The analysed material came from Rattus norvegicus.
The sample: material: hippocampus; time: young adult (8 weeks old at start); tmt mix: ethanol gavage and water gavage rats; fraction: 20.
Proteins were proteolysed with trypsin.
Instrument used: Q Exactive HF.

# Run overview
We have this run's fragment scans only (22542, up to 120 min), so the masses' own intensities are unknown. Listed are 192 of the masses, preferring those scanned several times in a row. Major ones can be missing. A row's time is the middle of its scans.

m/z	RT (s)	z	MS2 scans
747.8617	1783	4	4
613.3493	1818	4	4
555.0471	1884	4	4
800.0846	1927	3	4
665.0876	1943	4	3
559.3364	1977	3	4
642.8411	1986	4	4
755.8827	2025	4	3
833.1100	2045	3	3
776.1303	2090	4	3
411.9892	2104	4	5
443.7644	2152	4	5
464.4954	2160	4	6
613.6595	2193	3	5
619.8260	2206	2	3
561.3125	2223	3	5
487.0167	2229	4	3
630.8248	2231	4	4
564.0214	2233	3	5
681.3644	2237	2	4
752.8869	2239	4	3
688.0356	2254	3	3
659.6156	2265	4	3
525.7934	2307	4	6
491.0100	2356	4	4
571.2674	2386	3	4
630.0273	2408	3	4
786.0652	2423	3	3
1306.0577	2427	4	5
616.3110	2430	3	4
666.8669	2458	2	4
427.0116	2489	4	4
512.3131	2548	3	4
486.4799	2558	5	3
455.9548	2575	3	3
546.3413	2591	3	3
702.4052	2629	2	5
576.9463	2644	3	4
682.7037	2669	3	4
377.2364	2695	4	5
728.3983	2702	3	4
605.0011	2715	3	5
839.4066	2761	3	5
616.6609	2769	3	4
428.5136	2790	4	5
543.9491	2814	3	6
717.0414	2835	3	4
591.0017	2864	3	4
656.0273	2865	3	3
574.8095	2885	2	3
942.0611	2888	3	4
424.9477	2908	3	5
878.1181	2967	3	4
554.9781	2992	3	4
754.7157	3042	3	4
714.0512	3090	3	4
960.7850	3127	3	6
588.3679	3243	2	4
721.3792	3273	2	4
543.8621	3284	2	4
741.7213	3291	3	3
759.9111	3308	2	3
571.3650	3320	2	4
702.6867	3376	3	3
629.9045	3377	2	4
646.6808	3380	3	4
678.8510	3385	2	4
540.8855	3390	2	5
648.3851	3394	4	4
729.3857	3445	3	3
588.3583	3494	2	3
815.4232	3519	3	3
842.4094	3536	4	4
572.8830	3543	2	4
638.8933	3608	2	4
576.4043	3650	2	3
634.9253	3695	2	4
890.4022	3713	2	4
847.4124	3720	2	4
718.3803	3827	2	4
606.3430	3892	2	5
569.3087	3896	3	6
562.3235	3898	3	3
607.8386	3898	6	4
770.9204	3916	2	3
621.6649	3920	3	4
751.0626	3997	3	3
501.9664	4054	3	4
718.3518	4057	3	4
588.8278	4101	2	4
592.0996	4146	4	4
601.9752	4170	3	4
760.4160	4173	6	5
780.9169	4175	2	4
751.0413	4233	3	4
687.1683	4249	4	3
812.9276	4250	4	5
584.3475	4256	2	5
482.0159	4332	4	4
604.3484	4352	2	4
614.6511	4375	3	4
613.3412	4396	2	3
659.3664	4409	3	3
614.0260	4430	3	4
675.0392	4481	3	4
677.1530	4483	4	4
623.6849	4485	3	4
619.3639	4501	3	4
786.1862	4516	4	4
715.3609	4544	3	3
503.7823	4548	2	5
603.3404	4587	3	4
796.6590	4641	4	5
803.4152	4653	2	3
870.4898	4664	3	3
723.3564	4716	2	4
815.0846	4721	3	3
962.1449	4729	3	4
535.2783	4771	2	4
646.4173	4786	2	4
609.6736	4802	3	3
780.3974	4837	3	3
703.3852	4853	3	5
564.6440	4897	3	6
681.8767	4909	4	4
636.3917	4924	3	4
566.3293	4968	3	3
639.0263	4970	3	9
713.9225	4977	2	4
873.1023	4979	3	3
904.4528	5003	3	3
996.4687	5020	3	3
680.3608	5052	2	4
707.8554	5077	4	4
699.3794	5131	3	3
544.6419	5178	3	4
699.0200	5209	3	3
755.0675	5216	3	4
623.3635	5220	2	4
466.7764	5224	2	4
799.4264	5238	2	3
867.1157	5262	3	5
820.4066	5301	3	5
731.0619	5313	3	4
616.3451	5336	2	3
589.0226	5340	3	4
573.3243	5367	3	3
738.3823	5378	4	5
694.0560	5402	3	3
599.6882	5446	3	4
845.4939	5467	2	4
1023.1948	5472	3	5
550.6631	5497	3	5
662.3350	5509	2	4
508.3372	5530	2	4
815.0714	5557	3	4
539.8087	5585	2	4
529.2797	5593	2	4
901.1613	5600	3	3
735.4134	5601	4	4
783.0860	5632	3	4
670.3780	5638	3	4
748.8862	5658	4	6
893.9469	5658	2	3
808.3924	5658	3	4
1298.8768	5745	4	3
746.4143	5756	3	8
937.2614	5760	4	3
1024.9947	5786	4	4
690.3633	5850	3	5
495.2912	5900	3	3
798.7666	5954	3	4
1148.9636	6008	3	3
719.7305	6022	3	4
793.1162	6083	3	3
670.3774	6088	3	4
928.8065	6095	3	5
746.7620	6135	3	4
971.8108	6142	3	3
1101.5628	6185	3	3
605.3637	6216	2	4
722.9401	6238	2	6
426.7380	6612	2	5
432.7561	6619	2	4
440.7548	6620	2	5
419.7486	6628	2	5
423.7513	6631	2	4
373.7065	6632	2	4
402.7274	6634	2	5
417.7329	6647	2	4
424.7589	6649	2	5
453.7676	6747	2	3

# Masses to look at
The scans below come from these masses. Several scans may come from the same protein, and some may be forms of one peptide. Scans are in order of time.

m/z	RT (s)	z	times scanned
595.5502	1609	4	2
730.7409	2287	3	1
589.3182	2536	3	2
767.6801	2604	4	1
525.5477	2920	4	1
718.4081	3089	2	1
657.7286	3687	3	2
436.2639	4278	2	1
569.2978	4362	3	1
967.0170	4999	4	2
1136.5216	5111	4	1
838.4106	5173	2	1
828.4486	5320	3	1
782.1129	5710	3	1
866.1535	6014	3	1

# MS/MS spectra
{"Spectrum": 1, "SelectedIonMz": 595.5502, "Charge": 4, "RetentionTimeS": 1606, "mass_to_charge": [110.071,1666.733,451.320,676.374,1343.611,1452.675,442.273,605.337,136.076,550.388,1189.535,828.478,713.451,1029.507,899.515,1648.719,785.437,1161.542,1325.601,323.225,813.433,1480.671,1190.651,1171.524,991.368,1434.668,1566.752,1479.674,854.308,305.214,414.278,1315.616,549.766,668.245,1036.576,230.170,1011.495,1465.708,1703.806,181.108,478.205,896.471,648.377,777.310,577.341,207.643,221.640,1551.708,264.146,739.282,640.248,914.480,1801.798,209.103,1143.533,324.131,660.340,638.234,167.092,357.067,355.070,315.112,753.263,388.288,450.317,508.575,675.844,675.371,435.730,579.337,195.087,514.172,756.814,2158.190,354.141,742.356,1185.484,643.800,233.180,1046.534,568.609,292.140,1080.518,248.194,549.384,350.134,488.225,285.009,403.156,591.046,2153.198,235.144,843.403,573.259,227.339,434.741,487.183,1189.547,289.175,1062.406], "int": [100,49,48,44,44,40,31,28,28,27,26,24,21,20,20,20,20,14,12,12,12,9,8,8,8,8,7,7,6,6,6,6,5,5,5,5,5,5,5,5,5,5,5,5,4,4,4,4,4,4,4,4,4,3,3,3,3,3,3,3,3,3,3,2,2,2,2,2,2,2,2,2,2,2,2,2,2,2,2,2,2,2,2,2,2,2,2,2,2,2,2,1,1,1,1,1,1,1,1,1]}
Candidate peptides: {"(+304.21)-HYAHTDC(+57.02)PGHADYVK(+304.21)": "99%"}
Protein: Elongation factor Tu, mitochondrial (Tufm, P85834)
Peaks accounted for:
* 110.07 = Imm-H
* 136.08 = Imm-Y
* 167.09 = int GH-CO
* 181.11 = int AH-CO
* 195.09 = int GH
* 209.10 = int AH
* 221.64 = b1^2
* 292.14 = int PGH
* 305.21 = intact tag
* 315.11 = int C(+57.02)PG
* 324.13 = int HAD
* 350.13 = int ADY
* 354.14 = int HTD
* 414.28 = a1
* 442.27 = b1
* 451.32 = y1
* 478.21 = int PGHAD
* 514.17 = int HTDC(+57.02)
* 550.39 = y2
* 568.61 = y12^3
* 577.34 = a2
* 591.05 = p-H2O^4
* 605.34 = b2
* 643.80 = b8^2
* 648.38 = a3
* 675.84 = y9^2
* 676.37 = b3
* 713.45 = y3
* 785.44 = a4
* 813.43 = b4
* 828.48 = y4
* 843.40 = y12-H2O^2
* 896.47 = b5-H2O
* 899.52 = y5
* 914.48 = b5
* 1011.50 = b6-H2O
* 1029.51 = b6
* 1036.58 = y6
* 1161.54 = a7
* 1171.52 = b7-H2O
* 1189.54 = b7
* 1190.65 = y8
* 1315.62 = a9
* 1325.60 = b9-H2O
* 1343.61 = b9
* 1452.68 = a10
* 1465.71 = y10
* 1480.67 = b10
* 1551.71 = b11
* 1566.75 = y11
* 1648.72 = b12-H2O
* 1666.73 = b12
* 1703.81 = y12

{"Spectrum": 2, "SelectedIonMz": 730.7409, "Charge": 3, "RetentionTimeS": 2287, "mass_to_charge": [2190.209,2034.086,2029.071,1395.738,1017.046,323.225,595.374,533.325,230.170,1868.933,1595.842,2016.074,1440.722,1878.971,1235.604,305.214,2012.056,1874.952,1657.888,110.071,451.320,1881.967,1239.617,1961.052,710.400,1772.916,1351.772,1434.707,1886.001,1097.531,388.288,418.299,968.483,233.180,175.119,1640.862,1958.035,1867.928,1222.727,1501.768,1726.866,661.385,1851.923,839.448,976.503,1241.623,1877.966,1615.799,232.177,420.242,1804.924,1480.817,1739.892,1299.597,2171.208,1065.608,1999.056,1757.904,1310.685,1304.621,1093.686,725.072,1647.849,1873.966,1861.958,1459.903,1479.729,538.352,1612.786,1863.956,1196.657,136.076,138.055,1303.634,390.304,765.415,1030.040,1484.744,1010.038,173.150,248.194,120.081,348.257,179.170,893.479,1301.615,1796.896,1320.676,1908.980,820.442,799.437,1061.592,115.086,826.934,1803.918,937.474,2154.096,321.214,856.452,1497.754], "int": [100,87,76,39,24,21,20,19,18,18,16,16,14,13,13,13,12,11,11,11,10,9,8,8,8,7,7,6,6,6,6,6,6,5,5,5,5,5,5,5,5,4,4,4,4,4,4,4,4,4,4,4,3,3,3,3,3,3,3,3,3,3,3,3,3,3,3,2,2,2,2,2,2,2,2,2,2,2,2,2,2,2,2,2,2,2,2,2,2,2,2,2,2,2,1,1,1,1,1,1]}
Candidate peptides: {"(+304.21)-LDQK(+304.21)EEEDGSK(+304.21)": "99%"}
Protein: Activity-dependent neuroprotector homeobox protein (Adnp, Q9JKL8)
Peaks accounted for:
* 305.21 = intact tag
* 390.30 = a1
* 418.30 = b1
* 451.32 = y1
* 533.33 = b2
* 538.35 = y2
* 595.37 = y3
* 661.39 = b3
* 710.40 = y4
* 725.07 = p-NH3^3
* 765.42 = y8^2
* 820.44 = y9-H2O^2
* 826.93 = b9^2
* 839.45 = y5
* 968.48 = y6
* 1093.69 = b4
* 1097.53 = y7
* 1222.73 = b5
* 1351.77 = b6
* 1480.82 = b7
* 1595.84 = b8
* 1640.86 = y9-NH3
* 1657.89 = y9
* 1739.89 = b10
* 1772.92 = y10
* 2190.21 = p

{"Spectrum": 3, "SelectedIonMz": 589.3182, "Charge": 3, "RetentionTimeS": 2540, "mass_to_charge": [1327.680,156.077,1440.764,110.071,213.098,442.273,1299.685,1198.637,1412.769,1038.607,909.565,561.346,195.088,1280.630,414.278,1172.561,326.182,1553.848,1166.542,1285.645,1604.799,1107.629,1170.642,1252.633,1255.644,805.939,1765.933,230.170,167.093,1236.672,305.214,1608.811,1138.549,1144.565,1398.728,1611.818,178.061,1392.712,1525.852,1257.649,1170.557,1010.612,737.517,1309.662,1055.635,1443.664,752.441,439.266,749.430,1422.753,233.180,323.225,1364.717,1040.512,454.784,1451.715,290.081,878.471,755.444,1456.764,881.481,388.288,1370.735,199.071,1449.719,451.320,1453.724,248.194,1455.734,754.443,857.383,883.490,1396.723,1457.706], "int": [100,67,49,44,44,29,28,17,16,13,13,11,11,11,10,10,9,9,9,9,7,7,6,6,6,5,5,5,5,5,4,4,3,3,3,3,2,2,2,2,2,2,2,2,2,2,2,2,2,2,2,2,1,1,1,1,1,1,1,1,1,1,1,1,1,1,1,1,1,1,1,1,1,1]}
Candidate peptides: {"(+304.21)-K(+304.21)GDEC(+57.02)ELLGH": "99%"}
Protein: Elongation factor Tu, mitochondrial (Tufm, P85834)
Peaks accounted for:
* 110.07 = Imm-H
* 156.08 = y1
* 195.09 = y2-H2O
* 213.10 = y2
* 290.08 = int EC(+57.02)
* 305.21 = intact tag
* 326.18 = y3
* 439.27 = y4
* 737.52 = b1
* 805.94 = b9^2
* 857.38 = y7
* 909.57 = b3
* 1010.61 = a4
* 1038.61 = b4
* 1170.64 = a5
* 1198.64 = b5
* 1299.69 = a6
* 1309.66 = b6-H2O
* 1327.68 = b6
* 1412.77 = a7
* 1422.75 = b7-H2O
* 1440.76 = b7
* 1525.85 = a8
* 1553.85 = b8
* 1765.93 = p

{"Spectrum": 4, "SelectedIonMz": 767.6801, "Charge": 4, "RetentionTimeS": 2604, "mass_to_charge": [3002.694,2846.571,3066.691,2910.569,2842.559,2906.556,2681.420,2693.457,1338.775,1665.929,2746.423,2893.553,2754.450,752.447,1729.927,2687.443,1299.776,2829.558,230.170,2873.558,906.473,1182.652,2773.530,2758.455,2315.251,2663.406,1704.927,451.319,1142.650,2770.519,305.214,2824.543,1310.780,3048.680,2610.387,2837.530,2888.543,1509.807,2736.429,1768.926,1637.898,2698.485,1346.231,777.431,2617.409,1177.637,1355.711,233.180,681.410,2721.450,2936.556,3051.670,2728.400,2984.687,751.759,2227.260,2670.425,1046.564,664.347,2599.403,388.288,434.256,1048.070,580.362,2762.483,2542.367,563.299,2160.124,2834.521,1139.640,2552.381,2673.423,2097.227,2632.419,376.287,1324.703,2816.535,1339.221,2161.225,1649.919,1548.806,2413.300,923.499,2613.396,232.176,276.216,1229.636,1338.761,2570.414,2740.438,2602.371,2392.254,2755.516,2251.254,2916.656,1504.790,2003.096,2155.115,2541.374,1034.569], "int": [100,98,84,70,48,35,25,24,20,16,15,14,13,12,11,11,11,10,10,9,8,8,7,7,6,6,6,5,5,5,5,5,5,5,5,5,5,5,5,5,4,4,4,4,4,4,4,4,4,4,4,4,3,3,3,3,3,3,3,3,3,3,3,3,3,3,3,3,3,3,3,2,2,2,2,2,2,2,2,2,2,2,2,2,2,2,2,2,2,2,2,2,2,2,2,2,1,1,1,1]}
Candidate peptides: {"(+304.21)-EETLEK(+304.21)PM(+15.99)ADK(+304.21)DATEK(+304.21)": "90%"}
Protein: MAP7 domain-containing protein 2 (Map7d2, D4A4L4)
Peaks accounted for:
* 305.21 = intact tag
* 434.26 = b1
* 451.32 = y1
* 563.30 = b2
* 580.36 = y2
* 664.35 = b3
* 681.41 = y3
* 752.45 = y4
* 777.43 = b4
* 906.47 = b5
* 1299.78 = y6
* 1310.78 = a6
* 1338.78 = b6
* 1665.93 = y10-CH4SO
* 1704.93 = b10-CH4SO
* 1729.93 = y10
* 1768.93 = b10
* 2227.26 = y12-CH4SO

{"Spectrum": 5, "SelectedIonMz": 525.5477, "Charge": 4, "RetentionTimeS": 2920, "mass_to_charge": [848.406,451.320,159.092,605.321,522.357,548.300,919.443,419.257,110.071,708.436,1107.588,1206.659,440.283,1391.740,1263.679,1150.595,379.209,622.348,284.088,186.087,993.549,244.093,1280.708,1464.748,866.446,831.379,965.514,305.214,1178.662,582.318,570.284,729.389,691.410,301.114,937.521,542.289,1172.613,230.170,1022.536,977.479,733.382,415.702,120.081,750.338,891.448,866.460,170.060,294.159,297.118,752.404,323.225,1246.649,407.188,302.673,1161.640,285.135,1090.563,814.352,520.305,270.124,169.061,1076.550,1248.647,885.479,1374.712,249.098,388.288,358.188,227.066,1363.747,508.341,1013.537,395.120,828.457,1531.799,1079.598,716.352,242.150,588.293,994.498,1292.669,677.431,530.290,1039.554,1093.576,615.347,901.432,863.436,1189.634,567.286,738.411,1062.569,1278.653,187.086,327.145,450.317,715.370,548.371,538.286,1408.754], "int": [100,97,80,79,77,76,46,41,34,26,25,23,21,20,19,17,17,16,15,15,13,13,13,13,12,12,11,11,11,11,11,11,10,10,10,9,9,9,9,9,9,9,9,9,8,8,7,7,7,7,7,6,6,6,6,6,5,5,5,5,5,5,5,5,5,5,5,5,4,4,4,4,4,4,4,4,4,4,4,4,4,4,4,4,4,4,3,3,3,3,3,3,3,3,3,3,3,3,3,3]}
Candidate peptides: {"(+304.21)-IQHFYNVGQWAK(+304.21)": "99%"}
Protein: DOMON domain-containing protein FRRS1L (Frrs1l, D3ZE85)
Peaks accounted for:
* 110.07 = Imm-H
* 120.08 = Imm-F
* 159.09 = Imm-W
* 305.21 = intact tag
* 451.32 = y1
* 522.36 = y2
* 691.41 = y3-NH3
* 708.44 = y3
* 993.55 = b5
* 1079.60 = a6
* 1090.56 = b6-NH3
* 1107.59 = b6
* 1178.66 = a7
* 1189.63 = b7-NH3
* 1206.66 = b7
* 1246.65 = b8-NH3
* 1263.68 = b8
* 1363.75 = a9
* 1374.71 = b9-NH3
* 1391.74 = b9

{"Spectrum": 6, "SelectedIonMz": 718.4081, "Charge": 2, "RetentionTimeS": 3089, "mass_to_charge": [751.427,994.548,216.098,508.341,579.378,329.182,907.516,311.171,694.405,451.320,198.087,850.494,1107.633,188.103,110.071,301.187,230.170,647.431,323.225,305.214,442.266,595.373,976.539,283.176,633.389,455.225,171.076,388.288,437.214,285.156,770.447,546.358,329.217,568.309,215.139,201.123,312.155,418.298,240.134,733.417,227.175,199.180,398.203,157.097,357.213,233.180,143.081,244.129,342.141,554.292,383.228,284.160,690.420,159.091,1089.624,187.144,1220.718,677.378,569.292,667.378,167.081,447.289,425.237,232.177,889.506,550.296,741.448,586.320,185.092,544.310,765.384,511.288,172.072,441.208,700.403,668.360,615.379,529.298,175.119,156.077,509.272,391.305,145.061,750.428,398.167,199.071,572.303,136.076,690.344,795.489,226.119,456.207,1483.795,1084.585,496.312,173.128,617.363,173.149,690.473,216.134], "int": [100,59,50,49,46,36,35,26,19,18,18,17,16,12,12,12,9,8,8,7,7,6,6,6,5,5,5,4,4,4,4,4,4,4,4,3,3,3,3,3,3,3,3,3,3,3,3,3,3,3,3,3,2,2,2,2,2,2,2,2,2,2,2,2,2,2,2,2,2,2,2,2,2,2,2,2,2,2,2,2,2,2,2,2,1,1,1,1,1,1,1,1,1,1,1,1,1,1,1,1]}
Candidate peptides: {"NTLLSGVGDAGK(+304.21)": "99%"}
Protein: MAP7 domain-containing protein 2 (Map7d2, D4A4L4)
Peaks accounted for:
* 145.06 = int SG
* 157.10 = int GV
* 173.13 = int LS-CO
* 187.14 = int TL-CO
* 188.10 = a2
* 198.09 = b2-H2O
* 199.07 = b2-NH3
* 199.18 = int LL-CO
* 201.12 = int LS
* 215.14 = int TL
* 216.10 = b2
* 226.12 = int SGV-H2O
* 227.18 = int LL
* 244.13 = int SGV
* 301.19 = a3
* 305.21 = intact tag
* 311.17 = b3-H2O
* 312.16 = b3-NH3
* 329.18 = b3
* 357.21 = int LSGV
* 425.24 = b4-NH3
* 442.27 = b4
* 451.32 = y1
* 508.34 = y2
* 511.29 = b5-H2O
* 529.30 = b5
* 568.31 = b6-H2O
* 569.29 = b6-NH3
* 579.38 = y3
* 586.32 = b6
* 667.38 = b7-H2O
* 668.36 = b7-NH3
* 677.38 = y4-NH3
* 694.41 = y4
* 733.42 = y5-H2O
* 751.43 = y5
* 850.49 = y6
* 889.51 = y7-H2O
* 907.52 = y7
* 976.54 = y8-H2O
* 994.55 = y8
* 1089.62 = y9-H2O
* 1107.63 = y9
* 1220.72 = y10

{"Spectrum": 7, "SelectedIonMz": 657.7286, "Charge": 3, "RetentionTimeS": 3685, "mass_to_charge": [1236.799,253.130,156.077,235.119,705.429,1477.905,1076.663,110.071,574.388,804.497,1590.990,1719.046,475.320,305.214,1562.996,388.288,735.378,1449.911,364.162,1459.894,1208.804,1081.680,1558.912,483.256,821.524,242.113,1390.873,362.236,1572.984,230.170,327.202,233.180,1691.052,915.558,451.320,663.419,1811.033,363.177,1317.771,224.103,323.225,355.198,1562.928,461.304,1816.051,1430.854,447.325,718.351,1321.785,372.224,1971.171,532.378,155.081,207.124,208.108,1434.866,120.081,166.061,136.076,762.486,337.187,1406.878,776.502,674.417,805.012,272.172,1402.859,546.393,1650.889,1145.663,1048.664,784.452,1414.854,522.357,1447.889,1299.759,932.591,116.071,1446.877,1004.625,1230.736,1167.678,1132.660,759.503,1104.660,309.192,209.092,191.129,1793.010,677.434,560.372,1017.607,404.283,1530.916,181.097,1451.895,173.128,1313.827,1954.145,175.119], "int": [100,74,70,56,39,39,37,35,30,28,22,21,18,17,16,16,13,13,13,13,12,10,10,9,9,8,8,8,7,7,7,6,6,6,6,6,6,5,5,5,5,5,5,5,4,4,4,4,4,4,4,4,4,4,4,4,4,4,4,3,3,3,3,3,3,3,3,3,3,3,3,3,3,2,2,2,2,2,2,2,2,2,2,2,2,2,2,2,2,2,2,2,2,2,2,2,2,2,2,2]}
Candidate peptides: {"(+304.21)-GLVMVK(+304.21)PGSIQPH": "99%"}
Protein: Elongation factor Tu, mitochondrial (Tufm, P85834)
Peaks accounted for:
* 110.07 = Imm-H
* 155.08 = int PG
* 156.08 = y1
* 224.10 = int PGS-H2O
* 235.12 = y2-H2O
* 242.11 = int PGS
* 253.13 = y2
* 305.21 = intact tag
* 355.20 = int PGSI
* 362.24 = b1
* 363.18 = y3-H2O
* 364.16 = y3-NH3
* 447.33 = a2
* 475.32 = b2
* 483.26 = int PGSIQ
* 532.38 = int VK(+304.21)
* 546.39 = a3
* 574.39 = b3
* 663.42 = int MVK(+304.21)
* 674.42 = int K(+304.21)PGS
* 677.43 = a4
* 705.43 = b4
* 718.35 = y7-NH3
* 735.38 = y7
* 762.49 = int VMVK(+304.21)
* 776.50 = a5
* 804.50 = b5
* 1167.68 = y8
* 1208.80 = a6
* 1236.80 = b6
* 1390.87 = b8
* 1449.91 = a9
* 1459.89 = b9-H2O
* 1477.91 = b9
* 1563.00 = a10
* 1572.98 = b10-H2O
* 1590.99 = b10
* 1691.05 = a11
* 1719.05 = b11
* 1971.17 = p

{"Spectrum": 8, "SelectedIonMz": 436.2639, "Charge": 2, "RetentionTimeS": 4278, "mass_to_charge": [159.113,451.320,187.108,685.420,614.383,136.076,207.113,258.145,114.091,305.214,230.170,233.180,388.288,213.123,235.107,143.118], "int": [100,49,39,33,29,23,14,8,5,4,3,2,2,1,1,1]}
Candidate peptides: no confident match

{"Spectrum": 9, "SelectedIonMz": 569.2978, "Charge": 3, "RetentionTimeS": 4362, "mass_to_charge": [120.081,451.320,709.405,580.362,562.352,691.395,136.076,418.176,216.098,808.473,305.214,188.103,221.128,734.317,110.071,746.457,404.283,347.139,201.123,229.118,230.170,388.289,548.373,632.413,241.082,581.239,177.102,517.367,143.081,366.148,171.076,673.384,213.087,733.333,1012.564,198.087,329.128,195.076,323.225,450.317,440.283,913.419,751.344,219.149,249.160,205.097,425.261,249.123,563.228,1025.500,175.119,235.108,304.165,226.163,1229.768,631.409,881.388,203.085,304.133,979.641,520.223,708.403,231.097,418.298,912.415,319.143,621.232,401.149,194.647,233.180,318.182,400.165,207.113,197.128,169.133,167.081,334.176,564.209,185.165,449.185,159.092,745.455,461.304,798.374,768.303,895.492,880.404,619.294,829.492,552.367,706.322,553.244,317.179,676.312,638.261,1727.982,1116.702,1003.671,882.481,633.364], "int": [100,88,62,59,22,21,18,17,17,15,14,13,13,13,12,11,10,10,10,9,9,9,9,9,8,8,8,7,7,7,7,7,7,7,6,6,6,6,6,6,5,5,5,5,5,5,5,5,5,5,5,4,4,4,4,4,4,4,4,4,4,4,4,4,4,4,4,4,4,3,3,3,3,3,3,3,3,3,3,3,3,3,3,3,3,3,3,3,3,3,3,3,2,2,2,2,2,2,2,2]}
Candidate peptides: {"NTMAYIGFVEEK(+304.21)": "99%"}
Protein: PDZ and LIM domain protein 5 (Pdlim5, Q62920)
Peaks accounted for:
* 120.08 = Imm-F
* 136.08 = Imm-Y
* 177.10 = int GF-CO
* 188.10 = a2
* 198.09 = b2-H2O
* 201.12 = int VE-CO
* 203.09 = int MA
* 205.10 = int GF
* 207.11 = int AY-CO
* 216.10 = b2
* 226.16 = y1^2
* 229.12 = int VE
* 235.11 = int AY
* 304.13 = int TMA
* 304.17 = int GFV
* 305.21 = intact tag
* 318.18 = int IGF
* 319.14 = a3
* 329.13 = b3-H2O
* 334.18 = int YIG
* 347.14 = b3
* 366.15 = int MAY
* 400.17 = b4-H2O
* 401.15 = b4-NH3
* 418.18 = b4
* 451.32 = y1
* 553.24 = a5
* 562.35 = y2-H2O
* 563.23 = b5-H2O
* 564.21 = b5-NH3
* 580.36 = y2
* 581.24 = b5
* 676.31 = b6-H2O
* 691.40 = y3-H2O
* 709.41 = y3
* 733.33 = b7-H2O
* 734.32 = b7-NH3
* 751.34 = b7
* 808.47 = y4
* 880.40 = b8-H2O
* 881.39 = b8-NH3
* 1012.56 = y6

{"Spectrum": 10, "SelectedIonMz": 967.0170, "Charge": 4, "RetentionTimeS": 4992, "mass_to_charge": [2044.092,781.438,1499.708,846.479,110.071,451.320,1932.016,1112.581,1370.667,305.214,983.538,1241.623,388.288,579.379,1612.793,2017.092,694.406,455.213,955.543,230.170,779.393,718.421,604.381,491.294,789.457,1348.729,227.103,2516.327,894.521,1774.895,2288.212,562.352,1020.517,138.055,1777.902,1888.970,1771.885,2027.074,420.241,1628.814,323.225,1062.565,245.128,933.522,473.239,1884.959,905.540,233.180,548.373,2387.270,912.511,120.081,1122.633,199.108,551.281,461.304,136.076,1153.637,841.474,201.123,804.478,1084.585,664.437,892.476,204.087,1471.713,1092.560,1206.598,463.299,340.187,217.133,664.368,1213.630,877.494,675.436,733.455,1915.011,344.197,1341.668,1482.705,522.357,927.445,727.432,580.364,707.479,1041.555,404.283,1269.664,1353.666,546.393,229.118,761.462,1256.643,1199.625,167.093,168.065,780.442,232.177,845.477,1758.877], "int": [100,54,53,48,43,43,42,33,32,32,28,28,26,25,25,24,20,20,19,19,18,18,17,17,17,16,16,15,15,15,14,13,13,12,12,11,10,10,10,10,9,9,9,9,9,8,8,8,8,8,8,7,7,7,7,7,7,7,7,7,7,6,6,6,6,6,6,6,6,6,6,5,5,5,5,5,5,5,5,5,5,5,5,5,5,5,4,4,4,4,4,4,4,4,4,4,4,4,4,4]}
Candidate peptides: {"(+304.21)-WINAGHEEEELK(+304.21)PFVEPELDISDQK(+304.21)": "99%"}
Protein: MAP/microtubule affinity-regulating kinase 3 (Mark3, Q8VHF0)
Peaks accounted for:
* 110.07 = Imm-H
* 120.08 = Imm-F
* 199.11 = int EP-CO
* 201.12 = int IS
* 217.13 = int PF-CO
* 227.10 = int EP
* 229.12 = int VE
* 245.13 = int PF
* 305.21 = intact tag
* 340.19 = int PEL
* 344.20 = int PFV
* 451.32 = y1
* 455.21 = int VEPE
* 463.30 = a1
* 473.24 = int PFVE
* 491.29 = b1
* 546.39 = int LK(+304.21)
* 562.35 = y2-NH3
* 579.38 = y2
* 604.38 = b2
* 675.44 = int ELK(+304.21)
* 694.41 = y3
* 718.42 = b3
* 761.46 = a4
* 781.44 = y4
* 789.46 = b4
* 804.48 = int EELK(+304.21)
* 846.48 = b5
* 877.49 = y5-NH3
* 894.52 = y5
* 955.54 = a6
* 983.54 = b6
* 1062.57 = b13-H2O^2
* 1084.59 = a7
* 1112.58 = b7
* 1122.63 = y7
* 1213.63 = a8
* 1241.62 = b8
* 1348.73 = y9
* 1370.67 = b9
* 1471.71 = a10
* 1499.71 = b10
* 1612.79 = b11
* 2027.07 = b12-H2O

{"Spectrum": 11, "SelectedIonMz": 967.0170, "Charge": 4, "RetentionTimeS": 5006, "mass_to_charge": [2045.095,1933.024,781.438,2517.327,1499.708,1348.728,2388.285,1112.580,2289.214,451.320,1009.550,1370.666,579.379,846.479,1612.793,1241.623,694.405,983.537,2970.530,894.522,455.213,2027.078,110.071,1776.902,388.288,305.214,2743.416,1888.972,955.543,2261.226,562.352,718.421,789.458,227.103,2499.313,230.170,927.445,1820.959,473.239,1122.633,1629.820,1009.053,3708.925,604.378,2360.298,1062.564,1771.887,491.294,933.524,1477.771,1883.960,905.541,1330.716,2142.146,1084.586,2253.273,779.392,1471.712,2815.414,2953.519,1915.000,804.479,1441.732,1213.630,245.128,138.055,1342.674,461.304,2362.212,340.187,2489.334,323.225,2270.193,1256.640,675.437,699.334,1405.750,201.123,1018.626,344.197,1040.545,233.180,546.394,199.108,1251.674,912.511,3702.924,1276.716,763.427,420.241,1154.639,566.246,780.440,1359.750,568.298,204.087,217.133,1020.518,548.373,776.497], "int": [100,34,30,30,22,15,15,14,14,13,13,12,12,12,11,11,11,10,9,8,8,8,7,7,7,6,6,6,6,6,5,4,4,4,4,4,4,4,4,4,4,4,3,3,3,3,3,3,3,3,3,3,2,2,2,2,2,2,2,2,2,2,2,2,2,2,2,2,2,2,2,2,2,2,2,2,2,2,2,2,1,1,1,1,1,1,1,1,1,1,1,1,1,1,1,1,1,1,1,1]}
Same precursor as scan 10 and at about the same time. Recurring here: that scan's b11, y1, y2, y3, y4, y5, y7 and y9.
Candidate peptides: {"(+304.21)-WINAGHEEEELK(+304.21)PFVEPELDISDQK(+304.21)": "99%"}
Protein: MAP/microtubule affinity-regulating kinase 3 (Mark3, Q8VHF0)
Peaks accounted for:
* 110.07 = Imm-H
* 199.11 = int EP-CO
* 201.12 = int IS
* 217.13 = int PF-CO
* 227.10 = int EP
* 245.13 = int PF
* 305.21 = intact tag
* 340.19 = int PEL
* 344.20 = int PFV
* 451.32 = y1
* 455.21 = int VEPE
* 473.24 = int PFVE
* 491.29 = b1
* 546.39 = int LK(+304.21)
* 562.35 = y2-NH3
* 568.30 = int PELDI
* 579.38 = y2
* 604.38 = b2
* 675.44 = int ELK(+304.21)
* 694.41 = y3
* 699.33 = int PFVEPE
* 718.42 = b3
* 763.43 = y4-H2O
* 776.50 = int K(+304.21)PFV
* 781.44 = y4
* 789.46 = b4
* 804.48 = int EELK(+304.21)
* 846.48 = b5
* 894.52 = y5
* 955.54 = a6
* 983.54 = b6
* 1009.55 = y6
* 1062.56 = b13-H2O^2
* 1084.59 = a7
* 1112.58 = b7
* 1122.63 = y7
* 1213.63 = a8
* 1241.62 = b8
* 1251.67 = y8
* 1330.72 = y9-H2O
* 1342.67 = a9
* 1348.73 = y9
* 1370.67 = b9
* 1471.71 = a10
* 1477.77 = y10
* 1499.71 = b10
* 1612.79 = b11
* 1820.96 = y13
* 1933.02 = p^2
* 2027.08 = b12-H2O
* 2045.10 = b12
* 2142.15 = b13
* 2253.27 = y14
* 2261.23 = a14
* 2289.21 = b14
* 2360.30 = a15
* 2388.29 = b15
* 2489.33 = a16
* 2499.31 = b16-H2O
* 2517.33 = b16
* 2743.42 = b18
* 2953.52 = b20-H2O

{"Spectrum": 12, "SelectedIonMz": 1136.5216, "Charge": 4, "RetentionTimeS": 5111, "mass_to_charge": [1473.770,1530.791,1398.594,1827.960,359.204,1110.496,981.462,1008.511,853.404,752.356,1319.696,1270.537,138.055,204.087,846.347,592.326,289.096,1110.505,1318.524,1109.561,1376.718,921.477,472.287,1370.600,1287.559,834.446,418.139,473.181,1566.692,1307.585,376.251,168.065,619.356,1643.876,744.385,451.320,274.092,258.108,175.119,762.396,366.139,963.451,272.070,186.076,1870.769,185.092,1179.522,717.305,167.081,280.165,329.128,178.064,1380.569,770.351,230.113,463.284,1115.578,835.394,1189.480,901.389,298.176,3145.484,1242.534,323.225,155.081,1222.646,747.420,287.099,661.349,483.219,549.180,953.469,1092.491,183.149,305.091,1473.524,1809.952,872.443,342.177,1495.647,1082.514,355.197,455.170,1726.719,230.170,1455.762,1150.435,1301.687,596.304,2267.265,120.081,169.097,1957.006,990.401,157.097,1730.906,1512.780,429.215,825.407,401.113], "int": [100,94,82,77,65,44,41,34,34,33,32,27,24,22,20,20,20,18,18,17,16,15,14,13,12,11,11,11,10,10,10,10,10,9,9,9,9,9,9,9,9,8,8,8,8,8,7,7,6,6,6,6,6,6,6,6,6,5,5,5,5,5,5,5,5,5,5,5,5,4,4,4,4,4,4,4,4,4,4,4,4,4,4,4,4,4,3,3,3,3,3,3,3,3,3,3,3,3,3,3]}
Candidate peptides: {"(+304.21)-ASEC(+57.02)TQEC(+57.02)QPAC(+57.02)GSPSLMC(+57.02)QEPSLGPGPLTSSSQFLPSR": "99%"}
Protein: Islet cell autoantigen 1-like protein (Ica1l, Q6RUG5)
Peaks accounted for:
* 120.08 = Imm-F
* 155.08 = int GP
* 157.10 = int SP-CO
* 167.08 = int SP-H2O
* 169.10 = int PA
* 175.12 = y1
* 185.09 = int SP
* 230.11 = int TQ
* 258.11 = int QE
* 280.17 = int PSL-H2O
* 289.10 = int C(+57.02)Q
* 298.18 = int PSL
* 305.09 = int C(+57.02)GS
* 329.13 = int PAC(+57.02)
* 342.18 = y3-NH3
* 355.20 = int PSLG
* 359.20 = y3
* 376.25 = b1
* 418.14 = int QEC(+57.02)
* 429.22 = int PSLM
* 463.28 = b2
* 472.29 = y4
* 473.18 = int PAC(+57.02)GS
* 549.18 = int MC(+57.02)QE
* 592.33 = b3
* 619.36 = y5
* 717.31 = int PSLMC(+57.02)Q
* 747.42 = y6
* 752.36 = b4
* 825.41 = a5
* 834.45 = y7
* 835.39 = b5-H2O
* 853.40 = b5
* 921.48 = y8
* 953.47 = a6
* 963.45 = b6-H2O
* 981.46 = b6
* 1008.51 = y9
* 1082.51 = a7
* 1092.49 = b7-H2O
* 1109.56 = y10
* 1110.51 = b7
* 1222.65 = y11
* 1242.53 = a8
* 1270.54 = b8
* 1301.69 = y12-H2O
* 1319.70 = y12
* 1370.60 = a9
* 1376.72 = y13
* 1398.59 = b9
* 1455.76 = y14-H2O
* 1473.77 = y14
* 1495.65 = b10
* 1512.78 = y15-H2O
* 1530.79 = y15
* 1566.69 = b11
* 1643.88 = y16
* 1726.72 = b12
* 1730.91 = y17
* 1809.95 = y18-H2O
* 1827.96 = y18
* 1870.77 = b14
* 1957.01 = y19
* 3145.48 = y30

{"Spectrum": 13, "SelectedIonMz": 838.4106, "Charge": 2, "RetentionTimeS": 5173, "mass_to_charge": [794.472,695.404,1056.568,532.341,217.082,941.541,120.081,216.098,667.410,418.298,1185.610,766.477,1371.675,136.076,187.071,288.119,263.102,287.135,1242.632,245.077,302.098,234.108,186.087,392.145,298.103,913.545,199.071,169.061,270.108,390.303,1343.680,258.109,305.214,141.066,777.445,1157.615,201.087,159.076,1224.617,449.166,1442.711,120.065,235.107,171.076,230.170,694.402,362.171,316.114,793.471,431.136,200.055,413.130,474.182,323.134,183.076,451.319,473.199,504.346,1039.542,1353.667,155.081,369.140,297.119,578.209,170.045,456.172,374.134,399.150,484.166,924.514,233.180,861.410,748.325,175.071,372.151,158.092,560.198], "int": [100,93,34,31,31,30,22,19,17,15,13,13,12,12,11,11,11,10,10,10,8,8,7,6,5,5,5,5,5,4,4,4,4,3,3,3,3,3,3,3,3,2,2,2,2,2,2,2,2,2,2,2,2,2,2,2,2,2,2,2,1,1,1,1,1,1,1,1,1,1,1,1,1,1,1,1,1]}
Candidate peptides: {"(+304.21)-LNYVFDEGEANT": "99%"}
Protein: Phosphatidylinositol-specific phospholipase C, X domain containing 3 (Plcxd3, D4A1H2)
Peaks accounted for:
* 120.07 = y1
* 120.08 = Imm-F
* 136.08 = Imm-Y
* 158.09 = int AN-CO
* 159.08 = int EG-CO
* 169.06 = int EG-H2O
* 183.08 = int EA-H2O
* 186.09 = int AN
* 187.07 = int EG
* 201.09 = int EA
* 216.10 = y2-H2O
* 217.08 = y2-NH3
* 234.11 = y2
* 235.11 = int FD-CO
* 245.08 = int DE
* 258.11 = int GEA
* 263.10 = int FD
* 287.14 = y3-H2O
* 288.12 = y3-NH3
* 298.10 = int EGE-H2O
* 302.10 = int DEG
* 305.21 = intact tag
* 316.11 = int EGE
* 362.17 = int VFD
* 372.15 = int GEAN
* 374.13 = int FDE-H2O
* 390.30 = a1
* 392.15 = int FDE
* 418.30 = b1
* 449.17 = int FDEG
* 473.20 = y5-H2O
* 474.18 = y5-NH3
* 504.35 = a2
* 532.34 = b2
* 667.41 = a3
* 695.40 = b3
* 766.48 = a4
* 777.45 = b4-NH3
* 794.47 = b4
* 913.55 = a5
* 924.51 = b5-NH3
* 941.54 = b5
* 1039.54 = b6-NH3
* 1056.57 = b6
* 1157.62 = a7
* 1185.61 = b7
* 1224.62 = b8-H2O
* 1242.63 = b8
* 1343.68 = a9
* 1353.67 = b9-H2O
* 1371.68 = b9
* 1442.71 = b10

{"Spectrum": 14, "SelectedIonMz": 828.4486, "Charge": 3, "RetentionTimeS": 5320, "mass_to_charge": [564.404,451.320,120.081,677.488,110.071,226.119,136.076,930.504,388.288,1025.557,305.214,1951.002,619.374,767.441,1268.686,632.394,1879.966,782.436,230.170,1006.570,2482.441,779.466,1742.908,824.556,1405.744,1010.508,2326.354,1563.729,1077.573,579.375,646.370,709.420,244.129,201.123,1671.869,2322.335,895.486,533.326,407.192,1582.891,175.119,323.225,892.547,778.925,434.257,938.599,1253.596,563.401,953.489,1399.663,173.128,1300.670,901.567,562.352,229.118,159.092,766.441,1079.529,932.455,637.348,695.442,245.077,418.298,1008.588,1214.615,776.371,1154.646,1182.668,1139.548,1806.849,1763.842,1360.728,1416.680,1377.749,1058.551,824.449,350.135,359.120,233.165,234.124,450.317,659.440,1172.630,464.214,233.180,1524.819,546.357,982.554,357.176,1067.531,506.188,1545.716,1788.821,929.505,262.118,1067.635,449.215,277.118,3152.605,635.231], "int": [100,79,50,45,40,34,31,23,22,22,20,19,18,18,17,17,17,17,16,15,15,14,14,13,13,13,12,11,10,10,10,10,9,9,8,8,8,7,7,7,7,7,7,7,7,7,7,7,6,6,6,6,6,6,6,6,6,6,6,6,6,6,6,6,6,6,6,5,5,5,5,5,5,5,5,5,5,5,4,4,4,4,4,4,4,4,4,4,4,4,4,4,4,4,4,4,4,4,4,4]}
Candidate peptides: {"(+304.21)-EVVFLDFNHFYGMQK(+304.21) as its M+1 isotope": "90%"}
Protein: Phosphatidylinositol-specific phospholipase C, X domain containing 3 (Plcxd3, D4A1H2)
Peaks accounted for:
* 110.07 = Imm-H
* 120.08 = Imm-F
* 136.08 = Imm-Y
* 305.21 = intact tag
* 434.26 = b1
* 451.32 = y1
* 533.33 = b2
* 562.35 = y2-NH3
* 579.38 = y2
* 632.39 = b3
* 767.44 = y4
* 779.47 = b4
* 892.55 = b5
* 930.50 = y5
* 1077.57 = y6
* 1154.65 = b7
* 1268.69 = b8
* 1377.75 = a9
* 1405.74 = b9

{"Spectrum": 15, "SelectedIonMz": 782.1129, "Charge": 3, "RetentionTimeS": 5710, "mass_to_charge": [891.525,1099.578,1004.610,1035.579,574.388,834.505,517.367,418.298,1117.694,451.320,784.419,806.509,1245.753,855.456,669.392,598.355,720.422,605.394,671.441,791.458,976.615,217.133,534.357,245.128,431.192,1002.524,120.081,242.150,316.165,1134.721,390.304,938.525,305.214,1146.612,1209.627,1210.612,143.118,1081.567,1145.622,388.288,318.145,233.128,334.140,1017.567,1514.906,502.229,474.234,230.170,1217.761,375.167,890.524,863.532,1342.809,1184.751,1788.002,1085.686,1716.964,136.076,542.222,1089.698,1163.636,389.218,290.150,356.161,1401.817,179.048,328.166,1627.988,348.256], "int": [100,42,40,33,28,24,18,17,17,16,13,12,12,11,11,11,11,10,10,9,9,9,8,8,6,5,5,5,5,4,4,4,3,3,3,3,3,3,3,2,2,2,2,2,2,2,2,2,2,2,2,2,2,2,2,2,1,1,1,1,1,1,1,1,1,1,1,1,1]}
Candidate peptides: {"(+304.21)-IVGPYGILQPFADAM(+15.99)K(+304.21)": "99%"}
Protein: NADH-ubiquinone oxidoreductase chain 1 (Mt-nd1, P03889)
Peaks accounted for:
* 120.08 = Imm-F
* 136.08 = Imm-Y
* 217.13 = int PF-CO
* 242.15 = int LQ
* 245.13 = int PF
* 305.21 = intact tag
* 316.17 = int PFA
* 318.15 = int GPY
* 334.14 = int FAD
* 375.17 = int GPYG
* 390.30 = a1
* 418.30 = b1
* 431.19 = int PFAD
* 451.32 = y1
* 502.23 = int PFADA
* 517.37 = b2
* 534.36 = y2-CH4SO
* 574.39 = b3
* 598.36 = y2
* 605.39 = y3-CH4SO
* 669.39 = y3
* 671.44 = b4
* 720.42 = y4-CH4SO
* 784.42 = y4
* 791.46 = y5-CH4SO
* 806.51 = a5
* 834.51 = b5
* 855.46 = y5
* 863.53 = a6
* 891.53 = b6
* 938.53 = y6-CH4SO
* 976.62 = a7
* 1002.52 = y6
* 1004.61 = b7
* 1035.58 = y7-CH4SO
* 1081.57 = y7-H2O
* 1089.70 = a8
* 1099.58 = y7
* 1117.69 = b8
* 1163.64 = y8-CH4SO
* 1209.63 = y8-H2O
* 1210.61 = y8-NH3
* 1217.76 = a9
* 1245.75 = b9
* 1342.81 = b10

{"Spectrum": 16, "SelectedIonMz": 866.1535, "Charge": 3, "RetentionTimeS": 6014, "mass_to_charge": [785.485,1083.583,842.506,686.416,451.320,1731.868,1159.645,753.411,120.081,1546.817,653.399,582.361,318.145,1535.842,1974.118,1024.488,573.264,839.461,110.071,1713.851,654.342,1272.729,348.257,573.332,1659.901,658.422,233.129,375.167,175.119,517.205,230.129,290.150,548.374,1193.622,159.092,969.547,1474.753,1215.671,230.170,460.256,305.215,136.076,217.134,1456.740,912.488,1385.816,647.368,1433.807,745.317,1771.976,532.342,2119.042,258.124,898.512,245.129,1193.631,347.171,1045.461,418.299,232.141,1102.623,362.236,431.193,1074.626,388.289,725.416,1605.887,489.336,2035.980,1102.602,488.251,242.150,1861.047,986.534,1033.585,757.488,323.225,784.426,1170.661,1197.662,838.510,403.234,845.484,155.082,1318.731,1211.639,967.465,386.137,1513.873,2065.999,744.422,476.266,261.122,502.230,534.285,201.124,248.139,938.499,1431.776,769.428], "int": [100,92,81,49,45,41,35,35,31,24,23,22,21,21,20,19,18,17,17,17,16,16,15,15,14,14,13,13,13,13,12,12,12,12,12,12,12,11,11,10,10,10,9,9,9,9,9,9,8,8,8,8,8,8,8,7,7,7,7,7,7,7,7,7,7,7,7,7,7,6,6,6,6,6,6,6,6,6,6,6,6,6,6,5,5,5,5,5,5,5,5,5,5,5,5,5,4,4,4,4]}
Candidate peptides: {"(+304.21)-GPNIVGPYGILQPFADAMK(+304.21)": "99%"}
Protein: NADH-ubiquinone oxidoreductase chain 1 (Mt-nd1, P03889)
Peaks accounted for:
* 120.08 = Imm-F
* 136.08 = Imm-Y
* 155.08 = int GP
* 217.13 = int PF-CO
* 233.13 = int PY-CO
* 242.15 = int LQ
* 245.13 = int PF
* 261.12 = int PY
* 305.22 = intact tag
* 318.15 = int GPY
* 362.24 = b1
* 375.17 = int GPYG
* 431.19 = int PFAD
* 451.32 = y1
* 502.23 = int PFADA
* 573.33 = b3
* 582.36 = y2
* 653.40 = y3
* 658.42 = a4
* 686.42 = b4
* 757.49 = a5
* 785.49 = b5
* 839.46 = y5
* 842.51 = b6
* 986.53 = y6
* 1074.63 = a8
* 1083.58 = y7
* 1102.62 = b8
* 1159.65 = b9
* 1193.63 = y8-H2O
* 1211.64 = y8
* 1272.73 = b10
* 1385.82 = b11
* 1513.87 = b12

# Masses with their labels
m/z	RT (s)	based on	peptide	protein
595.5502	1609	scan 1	(+304.21)-HYAHTDC(+57.02)PGHADYVK(+304.21)	Tufm
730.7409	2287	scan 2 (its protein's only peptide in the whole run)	(+304.21)-LDQK(+304.21)EEEDGSK(+304.21)	Adnp (rests on one peptide)
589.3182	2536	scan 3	(+304.21)-K(+304.21)GDEC(+57.02)ELLGH	Tufm
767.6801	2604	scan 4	(+304.21)-EETLEK(+304.21)PM(+15.99)ADK(+304.21)DATEK(+304.21)	Map7d2
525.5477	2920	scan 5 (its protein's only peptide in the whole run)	(+304.21)-IQHFYNVGQWAK(+304.21)	Frrs1l (rests on one peptide)
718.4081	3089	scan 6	NTLLSGVGDAGK(+304.21)	Map7d2
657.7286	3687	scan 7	(+304.21)-GLVMVK(+304.21)PGSIQPH	Tufm
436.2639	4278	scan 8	unknown	-
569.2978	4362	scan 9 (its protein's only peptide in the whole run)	NTMAYIGFVEEK(+304.21)	Pdlim5 (rests on one peptide)
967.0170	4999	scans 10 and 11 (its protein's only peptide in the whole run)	(+304.21)-WINAGHEEEELK(+304.21)PFVEPELDISDQK(+304.21)	Mark3 (rests on one peptide)
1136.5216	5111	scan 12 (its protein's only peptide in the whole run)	(+304.21)-ASEC(+57.02)TQEC(+57.02)QPAC(+57.02)GSPSLMC(+57.02)QEPSLGPGPLTSSSQFLPSR	Ica1l (rests on one peptide)
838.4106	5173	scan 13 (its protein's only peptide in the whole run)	(+304.21)-LNYVFDEGEANT	Plcxd3 (rests on one peptide)
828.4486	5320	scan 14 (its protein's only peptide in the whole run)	(+304.21)-EVVFLDFNHFYGMQK(+304.21) as its M+1 isotope	Plcxd3 (rests on one peptide)
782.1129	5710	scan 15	(+304.21)-IVGPYGILQPFADAM(+15.99)K(+304.21)	Mt-nd1
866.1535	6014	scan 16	(+304.21)-GPNIVGPYGILQPFADAMK(+304.21)	Mt-nd1

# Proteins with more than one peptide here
- Scans 1, 3 and 7: 3 peptides of Elongation factor Tu, mitochondrial (Tufm, P85834). These scans cover residues 121-135, 286-295 and 337-349 of its 452 residues.
- Scans 4 and 6: 2 peptides of MAP7 domain-containing protein 2 (Map7d2, D4A4L4). These scans cover residues 258-269 and 383-398 of its 763 residues.
- Scans 13 and 14: 2 peptides of Phosphatidylinositol-specific phospholipase C, X domain containing 3 (Plcxd3, D4A1H2). These scans cover residues 138-152 and 310-321 of its 321 residues.
- Scans 15 and 16: 2 peptides of NADH-ubiquinone oxidoreductase chain 1 (Mt-nd1, P03889). These scans cover residues 36-54 of its 318 residues.